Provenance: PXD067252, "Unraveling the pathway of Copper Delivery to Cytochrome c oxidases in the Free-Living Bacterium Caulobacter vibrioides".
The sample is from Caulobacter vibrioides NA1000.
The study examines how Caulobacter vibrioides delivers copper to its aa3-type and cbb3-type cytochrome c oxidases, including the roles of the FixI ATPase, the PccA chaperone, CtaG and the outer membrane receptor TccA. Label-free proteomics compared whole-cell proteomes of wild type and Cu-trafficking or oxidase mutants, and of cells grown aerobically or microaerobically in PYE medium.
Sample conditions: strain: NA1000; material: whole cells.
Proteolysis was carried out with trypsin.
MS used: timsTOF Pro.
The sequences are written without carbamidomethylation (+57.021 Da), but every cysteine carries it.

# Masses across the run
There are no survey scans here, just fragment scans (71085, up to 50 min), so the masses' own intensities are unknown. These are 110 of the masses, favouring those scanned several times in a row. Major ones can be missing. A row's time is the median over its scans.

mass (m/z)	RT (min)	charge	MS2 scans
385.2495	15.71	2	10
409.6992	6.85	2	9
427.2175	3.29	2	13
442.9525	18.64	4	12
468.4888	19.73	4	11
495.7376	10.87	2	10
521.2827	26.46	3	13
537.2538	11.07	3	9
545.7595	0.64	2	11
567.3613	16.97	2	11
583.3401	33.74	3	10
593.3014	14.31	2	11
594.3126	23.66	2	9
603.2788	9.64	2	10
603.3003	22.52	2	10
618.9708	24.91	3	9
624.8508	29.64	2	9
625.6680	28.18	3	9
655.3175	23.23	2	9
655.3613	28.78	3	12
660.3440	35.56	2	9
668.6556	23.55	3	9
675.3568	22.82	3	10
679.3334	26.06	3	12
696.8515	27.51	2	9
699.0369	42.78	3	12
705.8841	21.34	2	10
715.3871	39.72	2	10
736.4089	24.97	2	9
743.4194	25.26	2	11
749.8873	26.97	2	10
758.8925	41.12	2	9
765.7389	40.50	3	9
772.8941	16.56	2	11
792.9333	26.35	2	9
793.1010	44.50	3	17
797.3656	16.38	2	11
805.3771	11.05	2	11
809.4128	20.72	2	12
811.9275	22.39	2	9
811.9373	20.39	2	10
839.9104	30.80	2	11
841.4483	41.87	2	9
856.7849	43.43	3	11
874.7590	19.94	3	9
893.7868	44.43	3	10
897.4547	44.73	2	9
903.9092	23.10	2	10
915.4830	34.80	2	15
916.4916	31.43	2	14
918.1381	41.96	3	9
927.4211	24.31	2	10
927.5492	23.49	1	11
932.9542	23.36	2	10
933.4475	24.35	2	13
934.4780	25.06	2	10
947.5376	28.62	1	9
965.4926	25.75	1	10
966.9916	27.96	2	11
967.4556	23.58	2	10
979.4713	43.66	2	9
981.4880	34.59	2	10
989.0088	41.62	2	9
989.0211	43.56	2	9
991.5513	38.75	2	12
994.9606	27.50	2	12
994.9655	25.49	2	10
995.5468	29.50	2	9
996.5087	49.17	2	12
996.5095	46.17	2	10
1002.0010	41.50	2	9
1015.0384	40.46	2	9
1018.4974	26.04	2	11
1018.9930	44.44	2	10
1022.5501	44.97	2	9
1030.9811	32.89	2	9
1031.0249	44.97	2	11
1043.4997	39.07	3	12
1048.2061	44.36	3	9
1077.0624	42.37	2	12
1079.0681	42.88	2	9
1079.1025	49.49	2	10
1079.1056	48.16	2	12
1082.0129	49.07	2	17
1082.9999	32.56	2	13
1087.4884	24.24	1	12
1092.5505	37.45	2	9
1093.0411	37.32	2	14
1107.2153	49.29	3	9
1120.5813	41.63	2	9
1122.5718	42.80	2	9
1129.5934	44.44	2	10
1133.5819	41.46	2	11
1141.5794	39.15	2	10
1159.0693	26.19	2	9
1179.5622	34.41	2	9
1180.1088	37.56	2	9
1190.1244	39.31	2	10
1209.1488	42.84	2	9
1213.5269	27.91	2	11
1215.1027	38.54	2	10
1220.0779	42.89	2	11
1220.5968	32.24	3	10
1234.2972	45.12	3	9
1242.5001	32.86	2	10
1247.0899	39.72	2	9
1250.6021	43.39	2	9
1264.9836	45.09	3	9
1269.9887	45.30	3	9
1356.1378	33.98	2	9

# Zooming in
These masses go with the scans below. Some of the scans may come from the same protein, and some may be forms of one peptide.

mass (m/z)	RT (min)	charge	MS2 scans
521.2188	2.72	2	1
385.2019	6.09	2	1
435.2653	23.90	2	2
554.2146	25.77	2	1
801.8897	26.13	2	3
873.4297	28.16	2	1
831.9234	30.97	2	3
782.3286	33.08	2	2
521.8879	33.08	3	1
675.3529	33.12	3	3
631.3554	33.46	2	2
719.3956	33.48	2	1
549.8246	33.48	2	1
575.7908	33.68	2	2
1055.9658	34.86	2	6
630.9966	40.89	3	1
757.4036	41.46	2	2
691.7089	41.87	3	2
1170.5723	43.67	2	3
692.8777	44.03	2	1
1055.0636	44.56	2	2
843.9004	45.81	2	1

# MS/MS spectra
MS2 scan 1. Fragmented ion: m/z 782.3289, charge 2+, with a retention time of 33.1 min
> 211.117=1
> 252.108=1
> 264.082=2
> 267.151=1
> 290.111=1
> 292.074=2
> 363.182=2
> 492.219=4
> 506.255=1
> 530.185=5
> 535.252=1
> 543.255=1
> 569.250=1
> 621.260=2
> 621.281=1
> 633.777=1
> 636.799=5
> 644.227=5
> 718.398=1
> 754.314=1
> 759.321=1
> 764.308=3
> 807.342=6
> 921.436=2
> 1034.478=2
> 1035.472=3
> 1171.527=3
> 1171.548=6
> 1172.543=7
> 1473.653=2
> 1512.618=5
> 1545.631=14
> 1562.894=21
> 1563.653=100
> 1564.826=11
Best hit: CMTHNLWEEMGR
Reliability: 99%
From: Rrf2 family protein (CCNA_01942, A0A0H3C7T4)
Peak annotations: 1563.653 -> parent; 807.342 -> y6; 644.227 -> b5; 530.185 -> b4; 636.799 -> y10++; 492.219 -> y4; 1171.527 -> y9; 292.074 -> b2; 363.182 -> y3; 264.082 -> a2; 1034.478 -> y8; 621.260 -> y5

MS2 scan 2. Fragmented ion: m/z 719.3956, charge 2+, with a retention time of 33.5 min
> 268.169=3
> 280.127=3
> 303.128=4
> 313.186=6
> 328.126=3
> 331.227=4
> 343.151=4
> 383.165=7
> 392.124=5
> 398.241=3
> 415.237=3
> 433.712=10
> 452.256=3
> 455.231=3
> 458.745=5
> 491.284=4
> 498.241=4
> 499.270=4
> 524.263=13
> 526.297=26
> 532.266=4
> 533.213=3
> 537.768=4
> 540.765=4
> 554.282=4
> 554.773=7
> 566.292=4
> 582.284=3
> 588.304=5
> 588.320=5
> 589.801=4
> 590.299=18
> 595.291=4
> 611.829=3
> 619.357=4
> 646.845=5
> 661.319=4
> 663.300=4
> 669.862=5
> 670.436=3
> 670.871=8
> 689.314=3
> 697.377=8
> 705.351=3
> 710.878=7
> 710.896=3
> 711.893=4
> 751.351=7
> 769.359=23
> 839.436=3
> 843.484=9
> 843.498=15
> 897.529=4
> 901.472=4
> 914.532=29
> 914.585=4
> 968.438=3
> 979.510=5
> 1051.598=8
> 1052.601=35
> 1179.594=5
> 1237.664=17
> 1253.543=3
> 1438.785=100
Best hit: VTWHASSPLQAIK
Reliability: 99%
From: Beta-glucosidase (CCNA_01832, A0A0H3C8A9)
Peak annotations: 914.532 -> y9; 526.297 -> y10++; 769.359 -> b7; 1237.664 -> y11; 843.498 -> y8; 524.263 -> b4; 433.712 -> b8++; 1051.598 -> y10; 383.165 -> HASS internal; 751.351 -> b7-H2O; 710.878 -> parent-NH3++; 313.186 -> LQA internal; 979.510 -> b9; 669.862 -> y12++; 554.282 -> b10++; 589.801 -> b11++; 595.291 -> b5

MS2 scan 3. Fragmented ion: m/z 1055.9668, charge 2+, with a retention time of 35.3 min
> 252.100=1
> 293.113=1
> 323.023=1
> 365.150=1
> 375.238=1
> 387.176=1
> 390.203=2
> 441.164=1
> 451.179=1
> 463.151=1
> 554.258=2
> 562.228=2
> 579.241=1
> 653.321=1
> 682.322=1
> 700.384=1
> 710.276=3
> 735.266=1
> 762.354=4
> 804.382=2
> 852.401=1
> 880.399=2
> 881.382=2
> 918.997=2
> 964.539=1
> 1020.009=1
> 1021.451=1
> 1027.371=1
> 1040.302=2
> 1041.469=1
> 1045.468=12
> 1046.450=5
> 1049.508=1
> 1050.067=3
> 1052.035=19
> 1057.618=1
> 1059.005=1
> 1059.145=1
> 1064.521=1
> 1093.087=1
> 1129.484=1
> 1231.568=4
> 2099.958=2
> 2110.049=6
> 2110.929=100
Best hit: AEYSQMGLWPGEAHYTDR
Reliability: 90%
From: Pyrimidine monooxygenase RutA (rutA, B8H1Q4)
Peak annotations: 2110.929 -> parent; 1045.468 -> y9; 762.354 -> y6; 1231.568 -> y10; 710.276 -> b6; 554.258 -> y4; 880.399 -> b8; 451.179 -> b4; 579.241 -> b5

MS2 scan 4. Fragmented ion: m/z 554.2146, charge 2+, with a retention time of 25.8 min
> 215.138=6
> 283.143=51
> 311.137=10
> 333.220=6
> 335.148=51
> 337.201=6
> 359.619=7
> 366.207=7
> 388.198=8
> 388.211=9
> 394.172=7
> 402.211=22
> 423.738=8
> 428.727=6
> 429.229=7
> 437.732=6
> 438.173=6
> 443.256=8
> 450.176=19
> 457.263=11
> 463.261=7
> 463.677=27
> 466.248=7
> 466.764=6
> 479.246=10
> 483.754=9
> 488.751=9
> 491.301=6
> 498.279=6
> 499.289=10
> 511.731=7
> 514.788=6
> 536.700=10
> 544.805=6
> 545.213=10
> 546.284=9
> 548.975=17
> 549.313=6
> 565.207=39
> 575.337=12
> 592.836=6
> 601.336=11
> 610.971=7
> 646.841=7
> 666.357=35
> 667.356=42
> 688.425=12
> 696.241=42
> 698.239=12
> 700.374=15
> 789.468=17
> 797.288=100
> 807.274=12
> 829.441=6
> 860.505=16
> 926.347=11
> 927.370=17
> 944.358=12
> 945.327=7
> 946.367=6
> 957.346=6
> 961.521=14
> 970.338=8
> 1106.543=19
Best hit: YFTMDDCR
Reliability: 99%
From: Pyrimidine monooxygenase RutA (rutA, B8H1Q4)
Peak annotations: 797.288 -> y6; 335.148 -> y2; 283.143 -> a2; 696.241 -> y5; 565.207 -> y4; 463.677 -> y7-H2O++; 450.176 -> y3; 944.358 -> y7; 926.347 -> y7-H2O; 311.137 -> b2; 545.213 -> parent-H2O++; 394.172 -> b3-H2O

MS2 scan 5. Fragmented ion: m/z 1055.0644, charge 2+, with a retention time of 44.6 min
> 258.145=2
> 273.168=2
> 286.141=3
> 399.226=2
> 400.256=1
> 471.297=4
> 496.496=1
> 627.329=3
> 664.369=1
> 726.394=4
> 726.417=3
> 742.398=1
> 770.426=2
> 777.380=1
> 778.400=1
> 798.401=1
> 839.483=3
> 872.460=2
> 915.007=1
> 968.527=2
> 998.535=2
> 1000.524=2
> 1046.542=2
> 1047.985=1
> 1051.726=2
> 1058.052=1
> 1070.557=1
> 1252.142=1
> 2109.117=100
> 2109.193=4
Best hit: DGLILDVIEAAQTPSDAKPR
Reliability: 90%
From: N-acetylglucosamine-6-phosphate deacetylase (CCNA_00452, A0A0H3C4P8)
Peak annotations: 2109.117 -> parent; 726.394 -> b7; 471.297 -> y4; 839.483 -> b8; 627.329 -> b6; 286.141 -> b3; 968.527 -> b9; 399.226 -> b4; 1046.542 -> parent-NH3++; 258.145 -> a3; 770.426 -> y7; 1070.557 -> y10

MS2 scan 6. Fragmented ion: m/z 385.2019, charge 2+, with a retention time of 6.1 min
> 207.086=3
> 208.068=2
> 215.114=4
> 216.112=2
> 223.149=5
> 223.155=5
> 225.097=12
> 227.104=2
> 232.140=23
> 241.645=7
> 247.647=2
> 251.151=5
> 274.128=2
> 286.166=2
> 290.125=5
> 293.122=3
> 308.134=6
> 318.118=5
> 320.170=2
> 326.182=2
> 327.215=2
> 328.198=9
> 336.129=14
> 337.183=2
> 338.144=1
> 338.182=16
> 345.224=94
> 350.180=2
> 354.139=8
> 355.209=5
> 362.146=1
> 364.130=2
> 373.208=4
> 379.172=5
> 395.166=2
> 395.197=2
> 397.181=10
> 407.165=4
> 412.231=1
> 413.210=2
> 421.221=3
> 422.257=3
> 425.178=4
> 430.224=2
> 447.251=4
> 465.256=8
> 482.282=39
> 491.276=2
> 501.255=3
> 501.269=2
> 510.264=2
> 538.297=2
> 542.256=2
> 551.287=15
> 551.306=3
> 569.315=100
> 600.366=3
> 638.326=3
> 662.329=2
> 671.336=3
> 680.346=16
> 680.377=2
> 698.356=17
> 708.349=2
Best hit: AESHIGR
Reliability: 99%
From: Probable acyl carrier protein CCNA_01221 (CCNA_01221, A0A0H3C7L7)
Peak annotations: 569.315 -> y5; 345.224 -> y3; 482.282 -> y4; 232.140 -> y2; 698.356 -> y6; 680.346 -> y6-H2O; 338.182 -> SHI internal; 336.129 -> ESH-H2O internal; 225.097 -> SH internal; 397.181 -> a4; 328.198 -> y3-NH3; 465.256 -> y4-NH3; 354.139 -> ESH internal; 241.645 -> y4++; 223.155 -> HI-CO internal; 251.151 -> HI internal; 425.178 -> b4; 215.114 -> y2-NH3; 407.165 -> b4-H2O; 207.086 -> SH-H2O internal; 551.306 -> y5-H2O; 327.215 -> y3-H2O; 320.170 -> SHI-H2O internal

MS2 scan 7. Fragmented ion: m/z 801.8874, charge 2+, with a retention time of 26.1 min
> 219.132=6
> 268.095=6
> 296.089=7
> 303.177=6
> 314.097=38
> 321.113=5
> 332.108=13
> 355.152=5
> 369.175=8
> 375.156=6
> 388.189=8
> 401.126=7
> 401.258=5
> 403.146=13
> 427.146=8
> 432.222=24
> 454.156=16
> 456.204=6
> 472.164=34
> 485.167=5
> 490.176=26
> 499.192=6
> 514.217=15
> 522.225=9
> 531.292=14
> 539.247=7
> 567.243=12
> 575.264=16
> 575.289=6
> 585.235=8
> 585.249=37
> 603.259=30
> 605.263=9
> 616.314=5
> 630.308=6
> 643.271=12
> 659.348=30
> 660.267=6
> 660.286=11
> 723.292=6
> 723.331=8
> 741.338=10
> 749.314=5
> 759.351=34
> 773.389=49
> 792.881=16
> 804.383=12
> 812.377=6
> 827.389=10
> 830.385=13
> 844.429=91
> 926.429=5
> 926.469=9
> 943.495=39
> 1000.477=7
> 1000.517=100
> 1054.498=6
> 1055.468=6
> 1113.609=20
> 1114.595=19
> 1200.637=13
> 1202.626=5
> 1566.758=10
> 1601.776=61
Best hit: ESDASLGVANQVEQR
Reliability: 99%
From: Beta-glucosidase (CCNA_01832, A0A0H3C8A9)
Peak annotations: 1000.517 -> y9; 844.429 -> y7; 773.389 -> y6; 943.495 -> y8; 314.097 -> b3-H2O; 585.249 -> b6-H2O; 759.351 -> b8; 472.164 -> b5-H2O; 603.259 -> b6; 659.348 -> y5; 490.176 -> b5; 432.222 -> y3; 1113.609 -> y10; 792.881 -> parent-H2O++; 575.264 -> a6; 531.292 -> y4; 403.146 -> b4; 1200.637 -> y11; 332.108 -> b3; 830.385 -> b9; 660.286 -> b7; 741.338 -> b8-H2O; 827.389 -> y7-NH3; 926.469 -> y8-NH3; 1055.468 -> b11-NH3; 303.177 -> y2; 812.377 -> b9-H2O; 926.429 -> b10-H2O

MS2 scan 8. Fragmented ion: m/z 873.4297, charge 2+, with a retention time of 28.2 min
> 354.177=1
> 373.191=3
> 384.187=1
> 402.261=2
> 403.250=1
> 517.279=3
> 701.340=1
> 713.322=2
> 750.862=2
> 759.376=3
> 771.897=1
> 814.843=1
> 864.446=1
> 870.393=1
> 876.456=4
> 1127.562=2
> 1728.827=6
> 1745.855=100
Best hit: ASAPGFAEQAAIDDARR
Reliability: 60%
From: Beta-glucosidase (CCNA_01832, A0A0H3C8A9), if the peptide is right
Peak annotations: 1745.855 -> parent; 517.279 -> y4; 402.261 -> y3; 1127.562 -> y10-NH3; 713.322 -> b8-H2O; 701.340 -> y13-H2O++; 384.187 -> b5

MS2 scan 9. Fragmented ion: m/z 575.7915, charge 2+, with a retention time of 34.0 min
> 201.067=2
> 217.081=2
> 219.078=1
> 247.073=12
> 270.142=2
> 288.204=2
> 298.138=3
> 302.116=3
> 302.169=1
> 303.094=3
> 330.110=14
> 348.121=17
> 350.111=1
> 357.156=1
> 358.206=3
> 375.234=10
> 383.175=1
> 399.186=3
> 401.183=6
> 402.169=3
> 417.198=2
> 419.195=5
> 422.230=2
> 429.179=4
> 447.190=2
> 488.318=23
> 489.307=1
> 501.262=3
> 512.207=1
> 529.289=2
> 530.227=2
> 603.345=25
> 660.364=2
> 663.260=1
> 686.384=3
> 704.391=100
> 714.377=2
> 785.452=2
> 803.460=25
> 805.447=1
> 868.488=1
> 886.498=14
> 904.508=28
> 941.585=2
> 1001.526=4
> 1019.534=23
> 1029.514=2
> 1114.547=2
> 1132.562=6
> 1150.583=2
Best hit: MDTVTDLSLR
Reliability: 99%
From: Probable acyl carrier protein CCNA_01221 (CCNA_01221, A0A0H3C7L7)
Peak annotations: 704.391 -> y6; 904.508 -> y8; 803.460 -> y7; 603.345 -> y5; 488.318 -> y4; 1019.534 -> y9; 348.121 -> b3; 330.110 -> b3-H2O; 886.498 -> y8-H2O; 247.073 -> b2; 375.234 -> y3; 419.195 -> a4; 1001.526 -> y9-H2O; 429.179 -> b4-H2O; 501.262 -> y9-H2O++; 686.384 -> y6-H2O; 358.206 -> y3-NH3; 447.190 -> b4; 785.452 -> y7-H2O; 530.227 -> b5-H2O; 217.081 -> DT internal; 417.198 -> DTVT internal; 288.204 -> y2; 219.078 -> a2; 663.260 -> b6; 302.169 -> TVT internal

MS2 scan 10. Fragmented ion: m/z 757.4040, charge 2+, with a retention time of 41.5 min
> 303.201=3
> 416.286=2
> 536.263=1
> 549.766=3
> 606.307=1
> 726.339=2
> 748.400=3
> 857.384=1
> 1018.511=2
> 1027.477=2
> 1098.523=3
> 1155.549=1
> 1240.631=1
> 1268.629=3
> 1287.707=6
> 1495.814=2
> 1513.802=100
Best hit: unknown

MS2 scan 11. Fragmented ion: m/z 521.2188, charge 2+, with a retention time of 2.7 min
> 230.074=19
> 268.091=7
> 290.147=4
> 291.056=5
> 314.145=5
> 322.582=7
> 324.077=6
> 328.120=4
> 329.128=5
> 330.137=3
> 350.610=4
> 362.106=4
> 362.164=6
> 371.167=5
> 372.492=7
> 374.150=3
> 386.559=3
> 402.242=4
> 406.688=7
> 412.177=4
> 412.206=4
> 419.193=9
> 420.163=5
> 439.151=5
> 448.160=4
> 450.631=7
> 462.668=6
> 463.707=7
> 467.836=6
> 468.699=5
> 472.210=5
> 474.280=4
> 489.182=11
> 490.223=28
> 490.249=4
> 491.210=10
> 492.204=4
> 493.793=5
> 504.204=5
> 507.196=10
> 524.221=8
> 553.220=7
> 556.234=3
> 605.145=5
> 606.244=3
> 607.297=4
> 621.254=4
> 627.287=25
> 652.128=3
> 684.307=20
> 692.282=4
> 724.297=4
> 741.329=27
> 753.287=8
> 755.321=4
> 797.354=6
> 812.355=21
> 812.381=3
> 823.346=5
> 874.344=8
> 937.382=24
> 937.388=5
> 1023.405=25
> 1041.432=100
Best hit: DNAGGHAEDR
Reliability: 99%
From: CBS pair-family sensor histidine kinase/receiver domain protein (CCNA_03265, A0A0H3CCV4)
Peak annotations: 1041.432 -> parent; 490.223 -> y4; 741.329 -> y7; 627.287 -> y5; 812.355 -> y8; 684.307 -> y6; 230.074 -> b2; 419.193 -> y3; 463.707 -> y9++; 406.688 -> y8++; 362.164 -> y7-H2O++; 314.145 -> y5++; 371.167 -> y7++; 472.210 -> y4-H2O; 290.147 -> y2; 724.297 -> y7-NH3

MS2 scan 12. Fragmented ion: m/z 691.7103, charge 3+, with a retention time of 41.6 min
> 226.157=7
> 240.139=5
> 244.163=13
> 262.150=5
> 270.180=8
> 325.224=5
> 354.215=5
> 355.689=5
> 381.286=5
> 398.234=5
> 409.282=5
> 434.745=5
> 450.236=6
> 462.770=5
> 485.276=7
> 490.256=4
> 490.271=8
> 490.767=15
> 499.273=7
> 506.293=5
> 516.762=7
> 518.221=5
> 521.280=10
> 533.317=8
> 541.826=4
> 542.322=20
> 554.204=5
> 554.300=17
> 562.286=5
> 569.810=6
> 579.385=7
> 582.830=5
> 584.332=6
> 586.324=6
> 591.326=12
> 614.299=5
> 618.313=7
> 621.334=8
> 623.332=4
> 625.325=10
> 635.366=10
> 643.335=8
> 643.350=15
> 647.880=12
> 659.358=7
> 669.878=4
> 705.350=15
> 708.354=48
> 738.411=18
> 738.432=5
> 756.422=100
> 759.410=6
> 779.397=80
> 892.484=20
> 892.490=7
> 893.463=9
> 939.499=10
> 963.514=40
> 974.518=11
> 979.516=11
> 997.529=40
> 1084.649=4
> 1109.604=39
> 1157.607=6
Best hit: KGDVATALPSGLALASTFEPK
Reliability: 90%
From: Beta-glucosidase (CCNA_01832, A0A0H3C8A9)
Peak annotations: 756.422 -> b8; 779.397 -> y7; 708.354 -> y6; 997.529 -> b11; 963.514 -> y9; 892.484 -> y8; 738.411 -> b8-H2O; 554.300 -> b6-H2O; 244.163 -> y2; 591.326 -> b13++; 647.880 -> b14++; 979.516 -> b11-H2O; 625.325 -> b7-H2O; 621.334 -> y5; 490.271 -> b11-H2O++; 643.335 -> b7; 226.157 -> y2-H2O; 499.273 -> b11++; 659.358 -> y13++

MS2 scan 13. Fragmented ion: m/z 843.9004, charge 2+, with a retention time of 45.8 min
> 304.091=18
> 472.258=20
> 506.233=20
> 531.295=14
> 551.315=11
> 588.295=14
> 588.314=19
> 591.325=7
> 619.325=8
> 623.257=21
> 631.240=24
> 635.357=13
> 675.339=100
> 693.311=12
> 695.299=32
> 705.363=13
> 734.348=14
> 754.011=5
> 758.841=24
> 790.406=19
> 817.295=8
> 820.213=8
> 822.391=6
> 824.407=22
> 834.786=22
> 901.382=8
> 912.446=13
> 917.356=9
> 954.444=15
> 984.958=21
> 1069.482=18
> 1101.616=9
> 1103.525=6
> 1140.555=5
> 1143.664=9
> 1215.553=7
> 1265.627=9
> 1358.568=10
Best hit: GLLGMFDMFSGGAVER
Reliability: 90%
From: Protein translocase subunit SecY (secY, A0A0H3C710)
Peak annotations: 675.339 -> y7; 758.841 -> y14++; 472.258 -> b5; 588.314 -> y6; 531.295 -> y5; 734.348 -> b7; 693.311 -> y13-H2O++; 619.325 -> b6; 1215.553 -> y11

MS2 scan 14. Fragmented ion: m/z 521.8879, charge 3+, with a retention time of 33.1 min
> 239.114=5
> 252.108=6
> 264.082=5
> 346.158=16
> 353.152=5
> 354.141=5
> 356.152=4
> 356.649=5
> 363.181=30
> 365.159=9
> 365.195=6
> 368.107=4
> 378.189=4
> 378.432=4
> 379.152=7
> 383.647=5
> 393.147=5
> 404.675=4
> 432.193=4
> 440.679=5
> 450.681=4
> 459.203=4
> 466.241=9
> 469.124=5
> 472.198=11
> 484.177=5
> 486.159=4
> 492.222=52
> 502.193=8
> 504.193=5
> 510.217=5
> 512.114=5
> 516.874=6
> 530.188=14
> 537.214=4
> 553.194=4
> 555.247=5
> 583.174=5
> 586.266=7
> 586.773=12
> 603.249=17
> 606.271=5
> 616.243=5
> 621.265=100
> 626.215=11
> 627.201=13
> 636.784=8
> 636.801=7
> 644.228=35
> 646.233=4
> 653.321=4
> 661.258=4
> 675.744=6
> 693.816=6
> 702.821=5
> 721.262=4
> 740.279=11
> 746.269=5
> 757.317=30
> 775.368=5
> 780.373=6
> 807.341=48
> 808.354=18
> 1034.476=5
The same neutral mass as scan 1, in a different charge state and at about the same time. Shared peaks include that scan's b4, b5, y3, y4, y5, y6, y8 and y10++.
Best hit: CMTHNLWEEMGR
Reliability: 99%
From: Rrf2 family protein (CCNA_01942, A0A0H3C7T4)
Peak annotations: 621.265 -> y5; 492.222 -> y4; 807.341 -> y6; 644.228 -> b5; 757.317 -> b6; 363.181 -> y3; 603.249 -> y5-H2O; 346.158 -> y3-NH3; 530.188 -> b4; 627.201 -> b5-NH3; 740.279 -> b6-NH3; 626.215 -> b5-H2O; 472.198 -> b7++; 466.241 -> THNL internal; 502.193 -> a4; 586.266 -> y9++; 636.801 -> y10++; 365.195 -> HNL internal; 252.108 -> HN internal; 1034.476 -> y8; 264.082 -> a2; 239.114 -> TH internal

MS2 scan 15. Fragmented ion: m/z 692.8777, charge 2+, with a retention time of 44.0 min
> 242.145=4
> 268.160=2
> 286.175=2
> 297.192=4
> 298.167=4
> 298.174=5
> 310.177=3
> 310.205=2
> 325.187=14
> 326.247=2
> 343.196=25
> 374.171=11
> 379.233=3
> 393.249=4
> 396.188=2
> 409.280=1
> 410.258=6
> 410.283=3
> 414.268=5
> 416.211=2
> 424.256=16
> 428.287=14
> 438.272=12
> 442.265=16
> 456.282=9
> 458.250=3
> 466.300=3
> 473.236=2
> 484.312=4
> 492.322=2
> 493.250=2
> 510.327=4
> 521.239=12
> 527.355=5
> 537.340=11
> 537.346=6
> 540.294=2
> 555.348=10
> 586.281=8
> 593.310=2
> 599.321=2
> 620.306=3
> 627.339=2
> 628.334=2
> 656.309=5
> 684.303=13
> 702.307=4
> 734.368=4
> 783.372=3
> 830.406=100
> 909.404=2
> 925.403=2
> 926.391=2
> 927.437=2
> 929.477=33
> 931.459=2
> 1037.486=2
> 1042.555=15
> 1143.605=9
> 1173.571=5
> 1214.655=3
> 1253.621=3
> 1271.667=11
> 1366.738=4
Best hit: no peptide assigned

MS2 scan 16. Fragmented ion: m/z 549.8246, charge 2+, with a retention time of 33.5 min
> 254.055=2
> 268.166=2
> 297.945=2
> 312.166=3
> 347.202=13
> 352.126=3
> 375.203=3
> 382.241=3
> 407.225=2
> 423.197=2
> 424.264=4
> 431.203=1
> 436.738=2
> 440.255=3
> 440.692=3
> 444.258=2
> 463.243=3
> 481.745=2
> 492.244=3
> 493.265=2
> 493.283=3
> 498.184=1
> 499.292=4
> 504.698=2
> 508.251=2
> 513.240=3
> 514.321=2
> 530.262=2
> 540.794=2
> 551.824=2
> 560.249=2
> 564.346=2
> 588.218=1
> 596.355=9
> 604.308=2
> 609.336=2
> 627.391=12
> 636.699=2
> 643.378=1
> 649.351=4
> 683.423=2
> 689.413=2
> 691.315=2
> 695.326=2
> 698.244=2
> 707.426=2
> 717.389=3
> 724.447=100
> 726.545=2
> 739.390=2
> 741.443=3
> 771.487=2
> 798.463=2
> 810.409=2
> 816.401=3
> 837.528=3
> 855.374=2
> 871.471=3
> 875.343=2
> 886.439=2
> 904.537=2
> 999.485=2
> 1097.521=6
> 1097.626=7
Best hit: GGFLPGIRPGK
Reliability: 50%
From: Protein translocase subunit SecY (secY, A0A0H3C710), if the peptide is right
Peak annotations: 724.447 -> y7; 627.391 -> y6; 424.264 -> PGIR internal; 375.203 -> b4; 837.528 -> y8; 707.426 -> y7-NH3; 798.463 -> b8; 268.166 -> LPG internal

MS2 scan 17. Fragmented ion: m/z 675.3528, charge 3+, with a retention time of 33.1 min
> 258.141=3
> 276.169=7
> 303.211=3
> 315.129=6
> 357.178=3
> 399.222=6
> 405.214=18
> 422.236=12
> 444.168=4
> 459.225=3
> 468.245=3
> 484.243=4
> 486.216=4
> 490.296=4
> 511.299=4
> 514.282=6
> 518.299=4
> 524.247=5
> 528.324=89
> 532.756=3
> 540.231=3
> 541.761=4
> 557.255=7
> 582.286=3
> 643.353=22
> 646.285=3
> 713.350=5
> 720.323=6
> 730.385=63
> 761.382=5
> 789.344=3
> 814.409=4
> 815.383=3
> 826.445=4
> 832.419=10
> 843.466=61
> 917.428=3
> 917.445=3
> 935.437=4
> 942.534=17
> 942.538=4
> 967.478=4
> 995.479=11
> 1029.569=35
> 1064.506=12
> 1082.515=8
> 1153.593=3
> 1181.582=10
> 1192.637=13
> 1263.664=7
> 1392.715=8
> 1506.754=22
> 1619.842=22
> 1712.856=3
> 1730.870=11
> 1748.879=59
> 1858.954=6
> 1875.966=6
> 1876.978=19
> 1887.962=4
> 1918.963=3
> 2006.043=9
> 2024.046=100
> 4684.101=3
Best hit: FKEINEAYSVLSDPQKR
Reliability: 99%
From: Chaperone protein DnaJ (dnaJ, P22305)
Peak annotations: 2024.046 -> parent; 528.324 -> y4; 730.385 -> y6; 843.466 -> y7; 1748.879 -> y15; 1029.569 -> y9; 1619.842 -> y14; 1506.754 -> y13; 643.353 -> y5; 1876.978 -> y16; 405.214 -> b3; 1192.637 -> y10; 1064.506 -> b9-H2O; 422.236 -> y7++; 1730.870 -> y15-H2O; 995.479 -> b8; 832.419 -> b7; 1181.582 -> b10; 1082.515 -> b9; 1392.715 -> y12; 276.169 -> b2; 1263.664 -> y11; 1858.954 -> y16-H2O; 315.129 -> NEA internal; 761.382 -> b6; 713.350 -> y6-NH3; 518.299 -> b4; 541.761 -> b9++; 942.538 -> y8; 511.299 -> y4-NH3; 826.445 -> y7-NH3; 486.216 -> EINE internal; 814.409 -> b7-H2O; 1153.593 -> a10; 532.756 -> b9-H2O++; 357.178 -> y6-NH3++; 582.286 -> b10-H2O++; 303.211 -> y2

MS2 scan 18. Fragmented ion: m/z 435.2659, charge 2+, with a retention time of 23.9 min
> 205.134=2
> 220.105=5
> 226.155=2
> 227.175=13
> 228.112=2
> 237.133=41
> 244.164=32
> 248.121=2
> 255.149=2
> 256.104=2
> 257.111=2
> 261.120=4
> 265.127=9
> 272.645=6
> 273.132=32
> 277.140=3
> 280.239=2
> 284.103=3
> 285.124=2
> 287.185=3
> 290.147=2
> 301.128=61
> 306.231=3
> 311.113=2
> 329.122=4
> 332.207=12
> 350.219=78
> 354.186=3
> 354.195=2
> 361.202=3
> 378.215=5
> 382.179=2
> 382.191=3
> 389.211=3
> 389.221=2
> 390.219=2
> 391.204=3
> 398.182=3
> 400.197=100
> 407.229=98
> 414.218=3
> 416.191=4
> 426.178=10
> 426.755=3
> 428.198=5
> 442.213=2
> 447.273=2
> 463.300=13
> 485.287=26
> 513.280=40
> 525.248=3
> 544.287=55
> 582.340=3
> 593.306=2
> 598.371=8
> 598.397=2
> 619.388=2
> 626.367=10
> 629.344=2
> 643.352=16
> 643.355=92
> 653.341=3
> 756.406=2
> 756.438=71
Best hit: LLVHYPK
Reliability: 99%
From: Protein translocase subunit SecY (secY, A0A0H3C710)
Peak annotations: 400.197 -> VHY internal; 407.229 -> y3; 643.355 -> y5; 350.219 -> LVH internal; 756.438 -> y6; 301.128 -> HY internal; 544.287 -> y4; 237.133 -> VH internal; 513.280 -> LVHY internal; 273.132 -> HY-CO internal; 244.164 -> y2; 463.300 -> b4; 227.175 -> b2; 626.367 -> b5; 598.371 -> a5; 272.645 -> y4++; 398.182 -> HYP internal; 426.755 -> parent-NH3++; 226.155 -> y2-H2O

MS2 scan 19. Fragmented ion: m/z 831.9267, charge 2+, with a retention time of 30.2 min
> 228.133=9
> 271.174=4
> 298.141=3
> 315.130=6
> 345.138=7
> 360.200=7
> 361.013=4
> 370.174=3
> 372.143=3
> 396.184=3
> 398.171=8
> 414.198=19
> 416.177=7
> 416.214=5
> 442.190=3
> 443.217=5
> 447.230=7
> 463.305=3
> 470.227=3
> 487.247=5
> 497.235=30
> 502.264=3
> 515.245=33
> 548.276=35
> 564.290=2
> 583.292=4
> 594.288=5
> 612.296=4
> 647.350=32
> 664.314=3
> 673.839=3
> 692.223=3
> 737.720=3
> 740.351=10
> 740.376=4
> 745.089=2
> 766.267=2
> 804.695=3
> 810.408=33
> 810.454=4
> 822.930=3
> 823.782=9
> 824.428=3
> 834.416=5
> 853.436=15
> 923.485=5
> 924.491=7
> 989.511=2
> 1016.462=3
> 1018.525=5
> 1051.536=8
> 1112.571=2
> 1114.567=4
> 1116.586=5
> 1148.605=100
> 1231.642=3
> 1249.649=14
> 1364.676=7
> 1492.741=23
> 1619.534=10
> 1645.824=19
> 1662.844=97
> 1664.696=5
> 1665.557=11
Best hit: VAGADTPQLYVTSGQR
Reliability: 99%
From: Beta-glucosidase (CCNA_01832, A0A0H3C8A9)
Peak annotations: 1148.605 -> y10; 1662.844 -> parent; 548.276 -> y5; 810.408 -> y7; 515.245 -> b6; 647.350 -> y6; 497.235 -> b6-H2O; 1492.741 -> y14; 414.198 -> b5; 853.436 -> b9; 1249.649 -> y11; 740.351 -> b8; 228.133 -> b3; 447.230 -> y4; 360.200 -> y3; 1364.676 -> y12; 345.138 -> GADT internal; 315.130 -> AGAD internal; 487.247 -> a6; 923.485 -> y8; 594.288 -> b7-H2O; 612.296 -> b7; 1231.642 -> y11-H2O; 396.184 -> b5-H2O; 673.839 -> y12-H2O++; 442.190 -> DTPQ internal; 502.264 -> PQLY internal

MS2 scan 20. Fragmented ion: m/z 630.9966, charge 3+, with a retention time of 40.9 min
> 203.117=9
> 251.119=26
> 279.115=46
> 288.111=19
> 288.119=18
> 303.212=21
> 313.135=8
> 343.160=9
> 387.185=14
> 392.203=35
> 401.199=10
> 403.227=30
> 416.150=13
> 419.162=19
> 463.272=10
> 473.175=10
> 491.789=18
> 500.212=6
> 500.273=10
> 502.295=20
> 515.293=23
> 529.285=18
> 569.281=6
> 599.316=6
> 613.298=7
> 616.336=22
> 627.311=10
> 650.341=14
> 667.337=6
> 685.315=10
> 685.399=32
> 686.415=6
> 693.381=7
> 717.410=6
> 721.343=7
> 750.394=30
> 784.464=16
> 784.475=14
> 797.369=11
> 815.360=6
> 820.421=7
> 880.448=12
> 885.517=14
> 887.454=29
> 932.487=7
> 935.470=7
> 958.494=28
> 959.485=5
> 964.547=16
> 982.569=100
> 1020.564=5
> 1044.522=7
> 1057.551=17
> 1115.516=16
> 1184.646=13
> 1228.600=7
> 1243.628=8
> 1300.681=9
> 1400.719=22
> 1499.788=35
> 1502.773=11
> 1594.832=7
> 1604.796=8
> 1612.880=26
Best hit: FMLVTDAMPTVGLPDKR
Reliability: 99%
From: N-acetylglucosamine-6-phosphate deacetylase (CCNA_00452, A0A0H3C4P8)
Peak annotations: 982.569 -> y9; 279.115 -> b2; 1499.788 -> y14; 392.203 -> b3; 685.399 -> y6; 750.394 -> y14++; 251.119 -> a2; 1612.880 -> y15; 515.293 -> y4; 1400.719 -> y13; 303.212 -> y2; 419.162 -> TDAM internal; 288.119 -> TDA internal; 491.789 -> y9++; 964.547 -> y9-H2O; 784.464 -> y7; 387.185 -> VTDA internal; 650.341 -> y12++; 885.517 -> y8; 1184.646 -> y11
Probably mixed in: DHYGLTQLVLHPETPGFNVVER/4 at m/z 631.07, with 403.227 -> y3; 473.175 -> b4; 502.295 -> y4; 1604.796 -> b14

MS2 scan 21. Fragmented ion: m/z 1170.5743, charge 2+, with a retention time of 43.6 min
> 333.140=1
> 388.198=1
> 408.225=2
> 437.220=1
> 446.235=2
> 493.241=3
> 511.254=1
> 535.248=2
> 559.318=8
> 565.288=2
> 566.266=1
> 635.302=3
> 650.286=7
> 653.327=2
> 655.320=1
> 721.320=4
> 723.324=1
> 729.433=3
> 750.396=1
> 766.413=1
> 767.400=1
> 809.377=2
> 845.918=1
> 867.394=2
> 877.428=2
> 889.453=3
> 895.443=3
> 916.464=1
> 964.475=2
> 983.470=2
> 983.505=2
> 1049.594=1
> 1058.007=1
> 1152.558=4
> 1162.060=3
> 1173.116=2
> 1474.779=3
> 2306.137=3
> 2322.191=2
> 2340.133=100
Best hit: EPGAVGAALESPDAWCGIIVDGR
Reliability: 90%
From: N-acetylglucosamine-6-phosphate deacetylase (CCNA_00452, A0A0H3C4P8)
Peak annotations: 2340.133 -> parent; 559.318 -> y5; 1162.060 -> parent-NH3++; 895.443 -> b10; 493.241 -> b6-H2O; 889.453 -> y8; 729.433 -> y7; 877.428 -> b10-H2O; 653.327 -> b8; 964.475 -> b11-H2O; 446.235 -> y4; 511.254 -> b6; 766.413 -> b9

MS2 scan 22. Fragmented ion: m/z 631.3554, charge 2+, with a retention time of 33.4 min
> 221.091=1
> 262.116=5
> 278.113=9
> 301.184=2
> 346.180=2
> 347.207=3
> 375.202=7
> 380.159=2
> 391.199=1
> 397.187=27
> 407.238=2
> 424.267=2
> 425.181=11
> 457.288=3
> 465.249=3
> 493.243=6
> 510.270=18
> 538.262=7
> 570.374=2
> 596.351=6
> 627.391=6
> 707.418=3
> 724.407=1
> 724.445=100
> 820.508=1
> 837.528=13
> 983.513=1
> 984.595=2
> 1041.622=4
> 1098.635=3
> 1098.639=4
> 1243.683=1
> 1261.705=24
Best hit: YGGFLPGIRPGK
Reliability: 99%
From: Protein translocase subunit SecY (secY, A0A0H3C710)
Peak annotations: 724.445 -> y7; 397.187 -> a4; 1261.705 -> parent; 510.270 -> a5; 837.528 -> y8; 425.181 -> b4; 278.113 -> b3; 375.202 -> GGFL internal; 538.262 -> b5; 627.391 -> y6; 262.116 -> GGF internal; 1041.622 -> y10; 1098.639 -> y11; 457.288 -> y4; 707.418 -> y7-NH3; 424.267 -> PGIR internal; 570.374 -> y5; 984.595 -> y9; 301.184 -> y3; 221.091 -> b2; 820.508 -> y8-NH3

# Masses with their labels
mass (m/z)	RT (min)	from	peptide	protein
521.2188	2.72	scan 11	DNAGGHAEDR	CBS pair-family sensor histidine kinase/receiver domain protein (A0A0H3CCV4)
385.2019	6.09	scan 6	AESHIGR	CCNA_01221
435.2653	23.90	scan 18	LLVHYPK	secY
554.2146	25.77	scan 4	YFTMDDCR	rutA
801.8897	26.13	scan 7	ESDASLGVANQVEQR	Beta-glucosidase (A0A0H3C8A9)
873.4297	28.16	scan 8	ASAPGFAEQAAIDDARR (uncertain)	Beta-glucosidase (A0A0H3C8A9), if the peptide is right
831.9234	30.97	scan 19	VAGADTPQLYVTSGQR	Beta-glucosidase (A0A0H3C8A9)
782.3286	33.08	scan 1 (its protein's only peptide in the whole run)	CMTHNLWEEMGR	Rrf2 family protein (A0A0H3C7T4) (rests on one peptide)
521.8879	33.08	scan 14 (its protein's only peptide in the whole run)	CMTHNLWEEMGR	Rrf2 family protein (A0A0H3C7T4) (rests on one peptide)
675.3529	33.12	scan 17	FKEINEAYSVLSDPQKR	dnaJ
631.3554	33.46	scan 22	YGGFLPGIRPGK	secY
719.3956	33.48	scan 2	VTWHASSPLQAIK	Beta-glucosidase (A0A0H3C8A9)
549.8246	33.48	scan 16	GGFLPGIRPGK (uncertain)	secY, if the peptide is right
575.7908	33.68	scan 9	MDTVTDLSLR	CCNA_01221
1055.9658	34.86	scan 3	AEYSQMGLWPGEAHYTDR	rutA
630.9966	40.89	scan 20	FMLVTDAMPTVGLPDKR	N-acetylglucosamine-6-phosphate deacetylase (A0A0H3C4P8)
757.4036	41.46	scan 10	unassigned	-
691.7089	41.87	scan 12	KGDVATALPSGLALASTFEPK	Beta-glucosidase (A0A0H3C8A9)
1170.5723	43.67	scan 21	EPGAVGAALESPDAWCGIIVDGR	N-acetylglucosamine-6-phosphate deacetylase (A0A0H3C4P8)
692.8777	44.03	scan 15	unassigned	-
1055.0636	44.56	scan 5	DGLILDVIEAAQTPSDAKPR	N-acetylglucosamine-6-phosphate deacetylase (A0A0H3C4P8)
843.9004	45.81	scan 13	GLLGMFDMFSGGAVER	secY

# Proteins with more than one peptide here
- Scans 2, 7, 12 and 19: 4 peptides of Beta-glucosidase (CCNA_01832, A0A0H3C8A9). These scans cover residues 108-143, 445-457 and 673-688 of its 762 residues. Scan 8 may belong here too.
- Scans 3 and 4: 2 peptides of Pyrimidine monooxygenase RutA (rutA, B8H1Q4). These scans cover residues 123-140 and 166-173 of its 354 residues.
- Scans 5, 20 and 21: 3 peptides of N-acetylglucosamine-6-phosphate deacetylase (CCNA_00452, A0A0H3C4P8). These scans cover residues 26-45, 226-248 and 267-283 of its 378 residues.
- Scans 6 and 9: 2 peptides of Probable acyl carrier protein CCNA_01221 (CCNA_01221, A0A0H3C7L7). These scans cover residues 4-13 and 31-37 of its 86 residues.
- Scans 13, 18 and 22: 3 peptides of Protein translocase subunit SecY (secY, A0A0H3C710). These scans cover residues 63-78, 247-253 and 355-366 of its 451 residues. Scan 16 may belong here too.